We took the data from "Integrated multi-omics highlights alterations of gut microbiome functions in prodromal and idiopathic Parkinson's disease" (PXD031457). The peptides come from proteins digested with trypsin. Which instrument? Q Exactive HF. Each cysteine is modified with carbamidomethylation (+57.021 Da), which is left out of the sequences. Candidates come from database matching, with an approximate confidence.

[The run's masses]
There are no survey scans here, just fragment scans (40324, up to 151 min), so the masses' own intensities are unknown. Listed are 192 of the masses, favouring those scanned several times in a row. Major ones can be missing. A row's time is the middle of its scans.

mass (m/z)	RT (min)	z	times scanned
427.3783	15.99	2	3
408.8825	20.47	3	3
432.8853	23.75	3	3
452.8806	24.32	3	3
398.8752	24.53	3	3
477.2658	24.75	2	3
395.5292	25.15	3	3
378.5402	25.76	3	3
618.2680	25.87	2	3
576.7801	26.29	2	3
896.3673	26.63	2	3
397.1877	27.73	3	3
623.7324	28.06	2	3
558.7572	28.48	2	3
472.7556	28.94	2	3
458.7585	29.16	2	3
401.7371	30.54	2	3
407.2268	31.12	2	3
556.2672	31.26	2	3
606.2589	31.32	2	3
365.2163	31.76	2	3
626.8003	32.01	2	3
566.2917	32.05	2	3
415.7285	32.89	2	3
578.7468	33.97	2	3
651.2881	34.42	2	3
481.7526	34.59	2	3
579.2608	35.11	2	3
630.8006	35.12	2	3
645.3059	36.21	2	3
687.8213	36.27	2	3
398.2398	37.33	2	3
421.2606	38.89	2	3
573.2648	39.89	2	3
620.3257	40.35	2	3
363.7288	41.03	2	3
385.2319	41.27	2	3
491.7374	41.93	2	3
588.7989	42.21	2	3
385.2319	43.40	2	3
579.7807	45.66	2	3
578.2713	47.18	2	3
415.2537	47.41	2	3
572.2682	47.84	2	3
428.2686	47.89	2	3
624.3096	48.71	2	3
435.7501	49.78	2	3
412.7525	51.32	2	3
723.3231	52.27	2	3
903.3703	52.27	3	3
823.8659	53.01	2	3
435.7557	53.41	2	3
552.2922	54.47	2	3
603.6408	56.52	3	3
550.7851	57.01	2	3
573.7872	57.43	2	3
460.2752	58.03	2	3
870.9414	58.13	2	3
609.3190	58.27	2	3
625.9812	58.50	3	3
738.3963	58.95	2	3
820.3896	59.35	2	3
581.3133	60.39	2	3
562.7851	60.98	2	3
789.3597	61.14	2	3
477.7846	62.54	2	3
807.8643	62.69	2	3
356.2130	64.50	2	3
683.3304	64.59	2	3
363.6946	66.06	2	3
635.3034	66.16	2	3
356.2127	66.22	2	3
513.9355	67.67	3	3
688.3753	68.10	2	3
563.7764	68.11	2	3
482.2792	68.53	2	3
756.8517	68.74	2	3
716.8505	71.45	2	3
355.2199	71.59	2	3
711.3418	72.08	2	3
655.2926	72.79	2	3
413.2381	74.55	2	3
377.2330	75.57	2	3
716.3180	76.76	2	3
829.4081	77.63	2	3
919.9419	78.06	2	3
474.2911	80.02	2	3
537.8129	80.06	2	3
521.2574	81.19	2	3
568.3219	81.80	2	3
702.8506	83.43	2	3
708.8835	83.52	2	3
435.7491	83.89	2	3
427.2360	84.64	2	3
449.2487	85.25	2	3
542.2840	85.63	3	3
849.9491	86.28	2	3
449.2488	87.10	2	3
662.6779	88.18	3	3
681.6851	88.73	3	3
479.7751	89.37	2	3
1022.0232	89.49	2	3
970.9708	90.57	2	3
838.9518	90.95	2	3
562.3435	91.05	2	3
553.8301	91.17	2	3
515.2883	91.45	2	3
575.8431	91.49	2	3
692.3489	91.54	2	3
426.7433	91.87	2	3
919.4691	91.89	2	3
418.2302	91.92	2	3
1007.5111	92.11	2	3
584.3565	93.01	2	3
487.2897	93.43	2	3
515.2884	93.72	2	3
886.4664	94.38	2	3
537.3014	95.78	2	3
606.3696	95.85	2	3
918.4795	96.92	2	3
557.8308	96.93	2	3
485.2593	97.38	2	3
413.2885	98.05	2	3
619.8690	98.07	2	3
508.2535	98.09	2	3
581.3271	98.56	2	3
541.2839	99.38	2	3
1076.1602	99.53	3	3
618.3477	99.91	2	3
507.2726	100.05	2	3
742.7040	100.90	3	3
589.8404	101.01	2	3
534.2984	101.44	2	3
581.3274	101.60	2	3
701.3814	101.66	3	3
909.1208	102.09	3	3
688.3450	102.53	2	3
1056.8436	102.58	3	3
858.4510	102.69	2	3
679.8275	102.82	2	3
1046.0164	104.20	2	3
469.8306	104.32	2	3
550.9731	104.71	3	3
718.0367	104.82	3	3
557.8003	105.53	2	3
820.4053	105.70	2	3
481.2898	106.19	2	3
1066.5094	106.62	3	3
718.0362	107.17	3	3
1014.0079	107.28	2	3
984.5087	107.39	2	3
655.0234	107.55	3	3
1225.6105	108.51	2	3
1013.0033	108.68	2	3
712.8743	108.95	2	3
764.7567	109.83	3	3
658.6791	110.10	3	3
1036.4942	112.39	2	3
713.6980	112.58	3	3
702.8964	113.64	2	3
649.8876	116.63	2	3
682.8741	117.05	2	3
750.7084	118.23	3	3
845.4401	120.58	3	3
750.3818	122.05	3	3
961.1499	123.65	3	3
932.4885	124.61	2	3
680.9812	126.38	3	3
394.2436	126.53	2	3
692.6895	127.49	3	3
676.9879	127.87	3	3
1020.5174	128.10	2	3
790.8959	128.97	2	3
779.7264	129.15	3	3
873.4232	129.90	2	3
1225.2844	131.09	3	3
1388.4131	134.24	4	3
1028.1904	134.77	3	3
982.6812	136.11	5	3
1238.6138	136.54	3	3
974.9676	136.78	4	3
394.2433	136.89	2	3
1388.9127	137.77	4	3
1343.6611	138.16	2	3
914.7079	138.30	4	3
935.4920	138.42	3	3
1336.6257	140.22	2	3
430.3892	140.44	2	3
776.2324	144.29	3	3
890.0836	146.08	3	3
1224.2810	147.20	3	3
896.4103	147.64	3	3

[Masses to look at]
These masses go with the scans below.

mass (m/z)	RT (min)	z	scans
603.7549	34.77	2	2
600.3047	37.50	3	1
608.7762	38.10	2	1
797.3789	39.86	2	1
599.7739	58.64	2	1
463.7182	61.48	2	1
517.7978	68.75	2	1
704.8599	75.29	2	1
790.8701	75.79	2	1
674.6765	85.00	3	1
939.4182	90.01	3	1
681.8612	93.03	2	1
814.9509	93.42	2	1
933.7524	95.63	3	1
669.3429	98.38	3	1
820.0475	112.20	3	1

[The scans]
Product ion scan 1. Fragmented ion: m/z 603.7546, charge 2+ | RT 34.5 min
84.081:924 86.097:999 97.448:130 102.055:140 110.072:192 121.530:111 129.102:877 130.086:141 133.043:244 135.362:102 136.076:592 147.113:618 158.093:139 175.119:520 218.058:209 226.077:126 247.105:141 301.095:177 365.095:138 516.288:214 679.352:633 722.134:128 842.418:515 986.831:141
Annotation: a1+ (133.04) | Y immonium (136.08) | y1-NH3+ (158.09) | y1+ (175.12) | b2+ (218.06) | b3-CH4SO+ (301.10) | b3+ (365.10) | y4+ (516.29) | y5+ (679.35) | y6+ (842.42)
Putative peptide: CGM(ox)YYVNQR, near certain

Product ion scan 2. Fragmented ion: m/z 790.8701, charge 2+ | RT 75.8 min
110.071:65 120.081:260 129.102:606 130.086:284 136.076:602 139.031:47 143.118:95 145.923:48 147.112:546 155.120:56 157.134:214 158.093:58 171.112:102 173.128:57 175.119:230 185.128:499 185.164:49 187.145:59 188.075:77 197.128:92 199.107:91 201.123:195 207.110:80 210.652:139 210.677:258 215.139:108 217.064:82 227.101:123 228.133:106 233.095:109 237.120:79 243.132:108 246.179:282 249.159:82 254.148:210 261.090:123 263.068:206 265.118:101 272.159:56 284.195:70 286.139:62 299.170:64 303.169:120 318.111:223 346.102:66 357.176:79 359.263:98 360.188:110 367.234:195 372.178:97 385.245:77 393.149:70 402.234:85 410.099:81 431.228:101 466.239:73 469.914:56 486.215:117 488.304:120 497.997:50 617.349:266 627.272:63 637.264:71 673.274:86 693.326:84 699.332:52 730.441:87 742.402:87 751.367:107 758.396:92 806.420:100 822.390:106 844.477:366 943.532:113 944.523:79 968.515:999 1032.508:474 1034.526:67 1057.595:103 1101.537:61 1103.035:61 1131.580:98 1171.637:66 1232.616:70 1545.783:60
Annotation: y1-H2O+ (129.10) | y1-NH3+ (130.09) | y1+ (147.11) | y2+ (246.18) | b2+ (263.07) | b3-CH4SO+ (346.10) | internal NIE (357.18) | y3+ (359.26) | internal IEE (372.18) | b3+ (410.10) | internal NIEE (486.22) | y4+ (488.30) | y5+ (617.35) | y6+ (730.44) | y7+ (844.48) | y8+ (943.53) | y8+ iso1 (944.52) | y9+ (1057.60) | y10+ (1171.64)
Putative peptide: M(ox)DM(ox)NNVNIEEIVK, near certain

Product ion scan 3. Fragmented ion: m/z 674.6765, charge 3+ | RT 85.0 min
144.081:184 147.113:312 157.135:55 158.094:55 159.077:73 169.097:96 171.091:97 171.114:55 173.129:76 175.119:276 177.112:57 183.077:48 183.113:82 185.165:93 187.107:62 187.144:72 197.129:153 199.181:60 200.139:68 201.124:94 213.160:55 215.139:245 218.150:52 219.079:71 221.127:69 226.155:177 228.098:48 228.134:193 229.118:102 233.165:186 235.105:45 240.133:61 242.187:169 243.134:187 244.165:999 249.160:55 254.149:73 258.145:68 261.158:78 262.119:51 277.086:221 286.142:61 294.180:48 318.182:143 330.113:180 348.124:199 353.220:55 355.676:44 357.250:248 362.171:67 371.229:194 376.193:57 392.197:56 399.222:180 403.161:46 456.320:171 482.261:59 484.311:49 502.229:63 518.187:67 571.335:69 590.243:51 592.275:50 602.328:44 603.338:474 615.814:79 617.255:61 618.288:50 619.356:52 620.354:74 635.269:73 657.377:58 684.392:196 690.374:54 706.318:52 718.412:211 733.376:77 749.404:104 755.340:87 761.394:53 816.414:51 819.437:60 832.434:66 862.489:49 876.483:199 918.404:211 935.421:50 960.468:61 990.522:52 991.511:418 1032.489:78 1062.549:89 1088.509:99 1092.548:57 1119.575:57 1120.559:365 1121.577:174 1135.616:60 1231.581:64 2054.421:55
Annotation: y1+ (147.11) | b3-H2O++ (177.11) | y2-H2O+ (226.16) | b2+ (242.19) | y2+ (244.17) | internal EAM(ox)-H2O (330.11) | internal EAM(ox) (348.12) | b3-H2O+ (353.22) | y3+ (357.25) | internal FDV (362.17) | b3+ (371.23) | y4+ (456.32) | b4+ (484.31) | b6+ (684.39) | y6+ (718.41) | y8+ (876.48) | b8+ (960.47) | y9+ (991.51) | y10+ (1062.55)
Putative peptide: LKEIEAM(ox)EADGTFDVLPK, near certain

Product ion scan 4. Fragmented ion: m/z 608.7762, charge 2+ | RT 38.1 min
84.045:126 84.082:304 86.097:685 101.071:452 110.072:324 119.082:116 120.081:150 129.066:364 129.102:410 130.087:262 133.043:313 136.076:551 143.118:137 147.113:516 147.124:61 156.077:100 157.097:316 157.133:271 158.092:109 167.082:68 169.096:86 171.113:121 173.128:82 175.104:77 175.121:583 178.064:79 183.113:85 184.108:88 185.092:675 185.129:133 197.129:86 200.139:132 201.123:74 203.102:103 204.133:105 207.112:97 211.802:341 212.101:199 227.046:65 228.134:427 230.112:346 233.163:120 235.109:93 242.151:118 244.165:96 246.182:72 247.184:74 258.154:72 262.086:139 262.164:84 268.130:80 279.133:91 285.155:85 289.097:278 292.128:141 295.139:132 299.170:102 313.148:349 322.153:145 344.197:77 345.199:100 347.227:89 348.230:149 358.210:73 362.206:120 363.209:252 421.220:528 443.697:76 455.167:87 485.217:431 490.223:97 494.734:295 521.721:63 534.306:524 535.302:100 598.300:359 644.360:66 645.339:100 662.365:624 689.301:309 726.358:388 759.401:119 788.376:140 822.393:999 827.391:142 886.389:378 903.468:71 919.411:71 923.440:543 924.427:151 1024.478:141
Annotation: Q-NH3 immonium (84.05) | L/I immonium (86.10) | a2+ (101.07) | b2+ (129.07) | C(cam) immonium (133.04) | Y immonium (136.08) | y1-NH3+ (158.09) | y1+ (175.12) | b3-H2O+ (212.10) | b3+ (230.11) | y2-CH4SO+ (258.15) | b4-H2O+ (313.15) | y2+ (322.15) | y3-CH4SO+ (421.22) | y6++ (443.70) | y3+ (485.22) | y4-CH4SO+ (534.31) | y4-CH4SO+ iso1 (535.30) | y4+ (598.30) | y5-CH4SO+ (662.37) | y5+ (726.36) | y6-CH4SO+ (822.39) | y6+ (886.39) | y7-CH4SO+ (923.44) | y8-CH4SO+ (1024.48)
Putative peptide: GATTCQLYM(ox)R, likely; or GATTCQIYM(ox)R, long shot
These differ only by I and L, which have the same mass.
Apparently also in the isolation window: GAVAMVGCNNPK [z=2] - y1+ (147.11) | b3+ (228.13) | y2+ (244.17) | b4+ (299.17) | y3+ (358.21) | y6+ (689.30) | y7+ (788.38) | y8+ (919.41)

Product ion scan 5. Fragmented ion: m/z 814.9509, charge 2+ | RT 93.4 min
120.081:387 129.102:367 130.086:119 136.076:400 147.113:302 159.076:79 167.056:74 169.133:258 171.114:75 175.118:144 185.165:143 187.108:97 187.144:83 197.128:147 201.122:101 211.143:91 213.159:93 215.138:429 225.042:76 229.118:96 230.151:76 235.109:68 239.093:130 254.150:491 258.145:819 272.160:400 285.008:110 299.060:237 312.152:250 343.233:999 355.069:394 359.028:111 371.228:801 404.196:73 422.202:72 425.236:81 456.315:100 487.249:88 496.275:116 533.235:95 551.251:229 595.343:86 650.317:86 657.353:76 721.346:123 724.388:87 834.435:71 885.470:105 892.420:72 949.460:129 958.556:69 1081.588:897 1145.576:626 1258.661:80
Annotation: y1-H2O+ (129.10) | y1-NH3+ (130.09) | y1+ (147.11) | a2+ (187.14) | b2-H2O+ (197.13) | b2+ (215.14) | y2-CH4SO+ (230.15) | b3-H2O+ (254.15) | internal TGV (258.15) | b3+ (272.16) | internal PVD (312.15) | a4+ (343.23) | b4+ (371.23) | y3-H2O+ (404.20) | y3+ (422.20) | internal IPVD (425.24) | y4-CH4SO+ (487.25) | internal PVDLA (496.28) | y4-H2O+ (533.24) | y4+ (551.25) | internal PVDLAV (595.34) | y5+ (650.32) | y6-CH4SO+ (657.35) | y6+ (721.35) | y7+ (834.44) | y8-CH4SO+ (885.47) | y8+ (949.46) | y10-CH4SO+ (1081.59) | y10+ (1145.58) | y11+ (1258.66)
Putative peptide: ITGVIPVDLAVEQM(ox)K, near certain

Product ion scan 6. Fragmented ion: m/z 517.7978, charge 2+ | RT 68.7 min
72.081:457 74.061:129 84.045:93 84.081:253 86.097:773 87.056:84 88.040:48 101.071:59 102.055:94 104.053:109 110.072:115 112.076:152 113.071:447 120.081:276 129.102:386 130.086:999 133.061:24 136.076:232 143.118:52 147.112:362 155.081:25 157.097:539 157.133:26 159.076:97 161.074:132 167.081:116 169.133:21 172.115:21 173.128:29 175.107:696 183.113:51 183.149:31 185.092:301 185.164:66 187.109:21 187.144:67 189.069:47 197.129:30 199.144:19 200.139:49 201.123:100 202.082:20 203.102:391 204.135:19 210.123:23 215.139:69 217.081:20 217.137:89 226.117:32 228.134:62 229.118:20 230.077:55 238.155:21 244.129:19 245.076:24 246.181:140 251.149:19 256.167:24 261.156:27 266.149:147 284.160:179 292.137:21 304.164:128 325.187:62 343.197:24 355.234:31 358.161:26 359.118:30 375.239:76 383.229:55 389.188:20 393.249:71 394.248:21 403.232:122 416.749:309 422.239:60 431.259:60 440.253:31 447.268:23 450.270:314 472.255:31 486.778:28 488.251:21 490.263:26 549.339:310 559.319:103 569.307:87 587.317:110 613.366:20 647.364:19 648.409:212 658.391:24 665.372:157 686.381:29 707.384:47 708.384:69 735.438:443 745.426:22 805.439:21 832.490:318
Annotation: V immonium (72.08) | a1+ (74.06) | K-NH3 immonium (84.08) | F immonium (120.08) | y1-H2O+ (129.10) | y1-NH3+ (130.09) | y1+ (147.11) | internal VG (157.10) | a2+ (175.11) | b2-H2O+ (185.09) | internal SV (187.11) | internal VV (199.14) | b2+ (203.10) | y2+ (246.18) | internal VVG (256.17) | internal PSV-H2O (266.15) | internal PSV (284.16) | internal VGF (304.16) | internal SVVG (343.20) | y3-H2O+ (375.24) | internal PSVV (383.23) | y3+ (393.25) | y3+ iso1 (394.25) | internal VVGF (403.23) | y8++ (416.75) | internal PSVVG (440.25) | y4+ (450.27) | y5+ (549.34) | internal PSVVGF (587.32) | y6+ (648.41) | y7+ (735.44) | y8+ (832.49)
Putative peptide: TTPSVVGFVK, near certain

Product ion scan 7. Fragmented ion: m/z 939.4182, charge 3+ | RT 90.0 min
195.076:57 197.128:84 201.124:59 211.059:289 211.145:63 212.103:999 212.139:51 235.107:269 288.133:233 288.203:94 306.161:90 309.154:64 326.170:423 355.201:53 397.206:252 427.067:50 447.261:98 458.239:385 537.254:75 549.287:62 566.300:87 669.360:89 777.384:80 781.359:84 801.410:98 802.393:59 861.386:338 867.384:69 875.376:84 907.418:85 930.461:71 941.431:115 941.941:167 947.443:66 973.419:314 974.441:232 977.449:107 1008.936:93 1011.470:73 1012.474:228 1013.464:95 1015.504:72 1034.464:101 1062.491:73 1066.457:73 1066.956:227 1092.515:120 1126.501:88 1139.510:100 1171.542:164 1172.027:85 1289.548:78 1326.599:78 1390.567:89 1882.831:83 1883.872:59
Annotation: a2+ (235.11) | internal PNP (309.15) | internal PID (326.17) | internal PIDA (397.21) | y4+ (458.24) | b7-H2O+ (781.36) | y14++ (875.38) | y16-CH4SO++ (941.43) | y16-CH4SO++ iso1 (941.94) | y16++ (973.42) | y17++ (1008.94) | y8+ (1011.47) | y8+ iso1 (1012.47) | y8+ iso2 (1013.46) | y18-CH4SO++ (1034.46) | y9-CH4SO+ (1062.49) | y18++ (1066.46) | y18++ iso1 (1066.96) | y9+ (1126.50) | y20++ (1171.54) | y20++ iso1 (1172.03) | y10+ (1289.55) | y11-CH4SO+ (1326.60) | y11+ (1390.57)
Putative peptide: DFPNPIDAPVETETYDYDKM(ox)PADR picked at isotope +1, very likely

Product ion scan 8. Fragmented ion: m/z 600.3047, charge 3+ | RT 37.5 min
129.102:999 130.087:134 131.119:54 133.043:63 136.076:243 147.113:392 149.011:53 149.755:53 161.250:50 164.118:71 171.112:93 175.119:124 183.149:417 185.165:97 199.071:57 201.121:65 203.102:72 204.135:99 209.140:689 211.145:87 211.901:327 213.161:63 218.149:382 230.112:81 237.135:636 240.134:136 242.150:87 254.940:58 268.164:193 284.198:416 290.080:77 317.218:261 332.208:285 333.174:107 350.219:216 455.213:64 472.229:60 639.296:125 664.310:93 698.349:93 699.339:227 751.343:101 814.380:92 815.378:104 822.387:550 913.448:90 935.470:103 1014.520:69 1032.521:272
Annotation: y1-H2O+ (129.10) | y1-NH3+ (130.09) | C(cam) immonium (133.04) | y1+ (147.11) | internal PI-CO (183.15) | internal VI-CO (185.17) | y2-NH3+ (201.12) | internal TT (203.10) | a2+ (209.14) | internal PI (211.15) | internal VI (213.16) | y2+ (218.15) | b2+ (237.14) | internal CE (290.08) | b3-H2O+ (332.21) | y3+ (333.17) | b3+ (350.22) | b5+ (639.30) | y6+ (664.31) | y7+ (751.34) | y8+ (822.39) | y9+ (935.47) | y10-H2O+ (1014.52) | y10+ (1032.52)
Putative peptide: HVICEKPIASTTEDAK, near certain

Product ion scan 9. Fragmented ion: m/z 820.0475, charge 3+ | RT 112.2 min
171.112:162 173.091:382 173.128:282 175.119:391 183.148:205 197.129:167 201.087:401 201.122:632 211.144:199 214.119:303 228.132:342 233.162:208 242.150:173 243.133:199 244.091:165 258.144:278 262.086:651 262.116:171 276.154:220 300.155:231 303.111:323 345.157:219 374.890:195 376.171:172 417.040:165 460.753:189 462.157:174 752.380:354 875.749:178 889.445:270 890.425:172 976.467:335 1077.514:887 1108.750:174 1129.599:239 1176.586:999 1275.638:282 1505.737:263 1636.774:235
Annotation: a2+ (173.09) | internal TV-CO (173.13) | b2+ (201.09) | internal TV (201.12) | internal GGV (214.12) | internal LE (243.13) | y2-H2O+ (258.14) | internal M(ox)N (262.09) | internal NF (262.12) | y2+ (276.15) | internal GGVM (345.16) | b4+ (462.16) | y6+ (752.38) | y7+ (889.45) | y8+ (976.47) | y9+ (1077.51) | y10+ (1176.59) | y11+ (1275.64) | y13+ (1505.74) | y14+ (1636.77)
Putative peptide: AEM(ox)NFGGVMETVVTSHEFSLEK, very likely; or AEMNFGGVM(ox)ETVVTSHEFSLEK, long shot
Localization is not certain.

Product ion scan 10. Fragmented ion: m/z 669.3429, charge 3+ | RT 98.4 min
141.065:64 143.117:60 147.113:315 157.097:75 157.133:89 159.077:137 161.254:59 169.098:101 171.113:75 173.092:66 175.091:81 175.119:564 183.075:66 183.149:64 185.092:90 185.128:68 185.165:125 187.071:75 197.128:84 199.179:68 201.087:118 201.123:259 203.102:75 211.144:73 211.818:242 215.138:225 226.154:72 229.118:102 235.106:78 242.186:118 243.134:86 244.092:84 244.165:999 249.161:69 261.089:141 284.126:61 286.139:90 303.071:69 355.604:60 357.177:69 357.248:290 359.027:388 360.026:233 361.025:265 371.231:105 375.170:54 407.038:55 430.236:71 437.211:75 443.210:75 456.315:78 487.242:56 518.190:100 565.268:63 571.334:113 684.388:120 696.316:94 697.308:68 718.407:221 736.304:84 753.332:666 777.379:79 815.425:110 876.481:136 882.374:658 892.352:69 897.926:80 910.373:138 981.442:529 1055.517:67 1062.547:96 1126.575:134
Against scan 3, the neutral mass is about 16.00 Da lighter. Recurring here: that scan's b6+, y1+, y2+, y3+, y4+, y6+, y8+ and y10+.
Annotation: y1+ (147.11) | y2-H2O+ (226.15) | b2+ (242.19) | internal ADG (244.09) | y2+ (244.17) | y3+ (357.25) | b3+ (371.23) | y8-NH3++ (430.24) | internal EIEA (443.21) | y4+ (456.32) | y9-H2O++ (487.24) | y5+ (571.33) | b6+ (684.39) | y6+ (718.41) | y14-NH3++ (753.33) | b7+ (815.43) | y8+ (876.48) | y10+ (1062.55)
Putative peptide: LKEIEAMEADGTFDVLPK, near certain

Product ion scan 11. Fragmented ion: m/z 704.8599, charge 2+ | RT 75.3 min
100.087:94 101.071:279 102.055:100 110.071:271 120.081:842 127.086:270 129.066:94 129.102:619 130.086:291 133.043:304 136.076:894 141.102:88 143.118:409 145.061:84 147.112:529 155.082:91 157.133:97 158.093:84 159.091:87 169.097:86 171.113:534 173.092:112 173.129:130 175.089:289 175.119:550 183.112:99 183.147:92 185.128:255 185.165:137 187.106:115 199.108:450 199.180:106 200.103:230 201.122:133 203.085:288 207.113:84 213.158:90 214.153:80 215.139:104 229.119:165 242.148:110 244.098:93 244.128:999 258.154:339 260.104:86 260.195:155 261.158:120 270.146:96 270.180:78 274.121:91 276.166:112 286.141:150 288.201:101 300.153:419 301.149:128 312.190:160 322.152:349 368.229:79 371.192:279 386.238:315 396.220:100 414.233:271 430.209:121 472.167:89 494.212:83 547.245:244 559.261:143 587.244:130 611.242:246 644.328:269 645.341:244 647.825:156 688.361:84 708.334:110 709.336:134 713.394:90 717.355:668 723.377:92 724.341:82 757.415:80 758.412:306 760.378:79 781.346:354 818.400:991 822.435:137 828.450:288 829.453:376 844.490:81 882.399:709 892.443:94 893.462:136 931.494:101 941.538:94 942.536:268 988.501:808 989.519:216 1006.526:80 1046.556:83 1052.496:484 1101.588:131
Annotation: b2+ (145.06) | y1-NH3+ (158.09) | y1+ (175.12) | b3+ (244.13) | y2-CH4SO+ (258.15) | y2+ (322.15) | a5+ (386.24) | b5-H2O+ (396.22) | b5+ (414.23) | y5-CH4SO+ (547.25) | y5+ (611.24) | y7-CH4SO+ (717.36) | y6+ (724.34) | y7+ (781.35) | y8-CH4SO+ (818.40) | y8+ (882.40) | y9-CH4SO+ (931.49) | y10-CH4SO+ (988.50) | y10-CH4SO+ iso1 (989.52) | y10+ (1052.50) | y11-CH4SO+ (1101.59)
Putative peptide: SGVLGITGISSDM(ox)R, near certain

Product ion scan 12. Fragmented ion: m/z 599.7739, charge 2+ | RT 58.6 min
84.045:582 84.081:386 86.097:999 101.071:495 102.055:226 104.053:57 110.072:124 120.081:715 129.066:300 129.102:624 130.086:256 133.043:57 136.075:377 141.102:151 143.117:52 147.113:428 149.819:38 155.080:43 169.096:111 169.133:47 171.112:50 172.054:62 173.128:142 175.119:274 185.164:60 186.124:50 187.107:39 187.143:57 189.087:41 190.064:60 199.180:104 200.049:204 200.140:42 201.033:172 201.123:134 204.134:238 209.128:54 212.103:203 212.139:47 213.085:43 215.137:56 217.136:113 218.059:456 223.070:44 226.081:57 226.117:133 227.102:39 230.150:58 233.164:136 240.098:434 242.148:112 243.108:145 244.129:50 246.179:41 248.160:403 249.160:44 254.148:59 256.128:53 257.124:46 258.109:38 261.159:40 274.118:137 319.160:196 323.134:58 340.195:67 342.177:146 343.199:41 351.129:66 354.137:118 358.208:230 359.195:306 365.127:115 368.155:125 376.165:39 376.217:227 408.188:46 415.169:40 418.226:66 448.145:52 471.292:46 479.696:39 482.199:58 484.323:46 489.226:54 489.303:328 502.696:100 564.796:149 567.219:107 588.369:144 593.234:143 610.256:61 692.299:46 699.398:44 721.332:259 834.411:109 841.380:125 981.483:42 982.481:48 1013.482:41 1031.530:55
Annotation: K-NH3 immonium (84.08) | L/I immonium (86.10) | F immonium (120.08) | y1-H2O+ (129.10) | y1-NH3+ (130.09) | C(cam) immonium (133.04) | y1+ (147.11) | y2-H2O+ (186.12) | y2-NH3+ (187.11) | a2+ (190.06) | b2-H2O+ (200.05) | y2+ (204.13) | b2+ (218.06) | y3+ (319.16) | b3+ (365.13) | y4+ (418.23) | y7+ (721.33) | y8+ (834.41) | y9+ (981.48) | y9+ iso1 (982.48)
Putative peptide: GCFLSTDVDGK, near certain

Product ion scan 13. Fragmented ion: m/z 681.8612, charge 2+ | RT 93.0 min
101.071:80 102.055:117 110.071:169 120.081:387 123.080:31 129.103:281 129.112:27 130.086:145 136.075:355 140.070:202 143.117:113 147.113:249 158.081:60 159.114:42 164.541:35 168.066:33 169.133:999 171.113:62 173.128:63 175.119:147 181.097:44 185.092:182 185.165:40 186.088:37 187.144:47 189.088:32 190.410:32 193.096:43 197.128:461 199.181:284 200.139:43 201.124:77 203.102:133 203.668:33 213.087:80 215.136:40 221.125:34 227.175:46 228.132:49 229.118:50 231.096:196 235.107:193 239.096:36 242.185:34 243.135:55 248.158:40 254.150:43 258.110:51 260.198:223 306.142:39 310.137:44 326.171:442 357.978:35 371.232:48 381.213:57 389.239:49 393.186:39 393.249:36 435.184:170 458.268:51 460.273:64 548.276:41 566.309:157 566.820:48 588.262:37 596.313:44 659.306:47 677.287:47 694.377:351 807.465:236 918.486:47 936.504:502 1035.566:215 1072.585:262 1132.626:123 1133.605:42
Annotation: a1+ (102.06) | F immonium (120.08) | y1-H2O+ (129.10) | y1-NH3+ (130.09) | y1+ (147.11) | a2+ (203.10) | b2-H2O+ (213.09) | b2+ (231.10) | y2-H2O+ (242.19) | y2+ (260.20) | internal SFA (306.14) | b3-H2O+ (310.14) | internal PVE (326.17) | y3-H2O+ (371.23) | y3+ (389.24) | internal SFAE (435.18) | y4+ (460.27) | y10++ (566.82) | y6+ (694.38) | y7+ (807.47) | y8-H2O+ (918.49) | y8+ (936.50) | y9+ (1035.57) | y10+ (1132.63)
Putative peptide: ETPVEISFAEIK, near certain

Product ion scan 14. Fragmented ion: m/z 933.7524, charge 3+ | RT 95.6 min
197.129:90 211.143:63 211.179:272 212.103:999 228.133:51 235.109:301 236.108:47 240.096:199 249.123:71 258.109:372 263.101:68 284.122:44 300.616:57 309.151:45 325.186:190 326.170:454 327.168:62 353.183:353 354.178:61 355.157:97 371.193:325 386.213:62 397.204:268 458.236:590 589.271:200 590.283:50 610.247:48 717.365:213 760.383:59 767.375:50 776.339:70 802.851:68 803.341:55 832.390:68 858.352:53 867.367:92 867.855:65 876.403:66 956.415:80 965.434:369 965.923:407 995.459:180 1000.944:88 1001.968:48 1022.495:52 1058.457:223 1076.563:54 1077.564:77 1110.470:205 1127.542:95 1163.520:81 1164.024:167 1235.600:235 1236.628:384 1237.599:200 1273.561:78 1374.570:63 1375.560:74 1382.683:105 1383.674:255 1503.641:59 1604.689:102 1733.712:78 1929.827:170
Annotation: a2+ (235.11) | a2+ iso1 (236.11) | b2+ (263.10) | internal DAP (284.12) | internal PNP (309.15) | internal NPI (325.19) | internal PID (326.17) | internal PID iso1 (327.17) | internal PIDA (397.20) | y4+ (458.24) | y5+ (589.27) | y5+ iso1 (590.28) | y6+ (717.37) | y13++ (802.85) | y13++ iso1 (803.34) | y7+ (832.39) | y14-H2O++ (858.35) | y14++ (867.37) | y14++ iso1 (867.86) | y16-H2O++ (956.42) | y16++ (965.43) | y16++ iso1 (965.92) | y8+ (995.46) | y17++ (1000.94) | y18++ (1058.46) | y9+ (1110.47) | y20++ (1163.52) | y20++ iso1 (1164.02) | y10+ (1273.56) | y11+ (1374.57) | y11+ iso1 (1375.56) | y12+ (1503.64) | y13+ (1604.69) | y14+ (1733.71) | y16+ (1929.83)
Putative peptide: DFPNPIDAPVETETYDYDKMPADR, near certain

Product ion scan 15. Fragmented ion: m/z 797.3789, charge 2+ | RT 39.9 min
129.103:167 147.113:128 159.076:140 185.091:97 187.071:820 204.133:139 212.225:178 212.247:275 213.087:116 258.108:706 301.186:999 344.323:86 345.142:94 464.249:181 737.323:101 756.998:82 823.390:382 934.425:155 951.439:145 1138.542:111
Annotation: y1-H2O+ (129.10) | y1+ (147.11) | a2+ (159.08) | b2+ (187.07) | y2+ (204.13) | b3+ (258.11) | y3+ (301.19) | y4+ (464.25) | y8+ (823.39) | y9-NH3+ (934.43)
Putative peptide: GEAASGGIQSTGNYPGK, near certain

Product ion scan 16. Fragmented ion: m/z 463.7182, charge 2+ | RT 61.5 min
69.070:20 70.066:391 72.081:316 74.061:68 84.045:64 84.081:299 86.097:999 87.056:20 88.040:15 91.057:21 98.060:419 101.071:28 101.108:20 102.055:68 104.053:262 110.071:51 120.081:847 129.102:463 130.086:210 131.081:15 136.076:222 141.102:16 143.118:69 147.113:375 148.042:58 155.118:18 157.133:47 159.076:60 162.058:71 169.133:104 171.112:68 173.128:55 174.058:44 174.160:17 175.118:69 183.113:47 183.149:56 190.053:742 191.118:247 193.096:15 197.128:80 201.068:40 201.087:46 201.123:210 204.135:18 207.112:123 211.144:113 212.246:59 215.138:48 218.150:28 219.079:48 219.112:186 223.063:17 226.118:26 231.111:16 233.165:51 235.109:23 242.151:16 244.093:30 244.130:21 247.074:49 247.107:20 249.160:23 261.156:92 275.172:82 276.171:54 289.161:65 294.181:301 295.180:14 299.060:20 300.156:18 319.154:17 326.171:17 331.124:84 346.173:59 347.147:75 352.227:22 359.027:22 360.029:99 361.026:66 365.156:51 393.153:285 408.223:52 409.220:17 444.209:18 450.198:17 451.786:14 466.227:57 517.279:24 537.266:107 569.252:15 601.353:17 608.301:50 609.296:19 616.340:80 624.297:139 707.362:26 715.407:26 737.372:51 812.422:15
Annotation: K-NH3 immonium (84.08) | L/I immonium (86.10) | D immonium (88.04) | K immonium (101.11) | M immonium (104.05) | F immonium (120.08) | y1-H2O+ (129.10) | y1-NH3+ (130.09) | y1+ (147.11) | a1+ (162.06) | b1+ (190.05) | internal AGD (244.09) | y2-H2O+ (276.17) | y2+ (294.18) | y2+ iso1 (295.18) | b3-CH4SO+ (326.17) | internal SAGD (331.12) | y4+ (466.23) | y5+ (537.27) | b6-CH4SO+ (569.25) | y6+ (624.30)
Putative peptide: (ac)-M(ox)ISAGDFK, near certain

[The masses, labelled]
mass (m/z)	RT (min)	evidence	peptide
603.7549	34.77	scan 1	CGM(ox)YYVNQR
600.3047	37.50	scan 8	HVICEKPIASTTEDAK
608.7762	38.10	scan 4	GATTCQLYM(ox)R (I or L uncertain)
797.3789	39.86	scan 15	GEAASGGIQSTGNYPGK
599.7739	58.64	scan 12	GCFLSTDVDGK
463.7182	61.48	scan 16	(ac)-M(ox)ISAGDFK
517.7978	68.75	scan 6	TTPSVVGFVK
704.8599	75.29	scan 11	SGVLGITGISSDM(ox)R
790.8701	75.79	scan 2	M(ox)DM(ox)NNVNIEEIVK
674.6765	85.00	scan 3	LKEIEAM(ox)EADGTFDVLPK
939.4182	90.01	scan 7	DFPNPIDAPVETETYDYDKM(ox)PADR picked at isotope +1
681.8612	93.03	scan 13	ETPVEISFAEIK
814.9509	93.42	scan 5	ITGVIPVDLAVEQM(ox)K
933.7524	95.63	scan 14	DFPNPIDAPVETETYDYDKMPADR
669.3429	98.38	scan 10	LKEIEAMEADGTFDVLPK
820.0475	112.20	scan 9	AEM(ox)NFGGVMETVVTSHEFSLEK (site uncertain)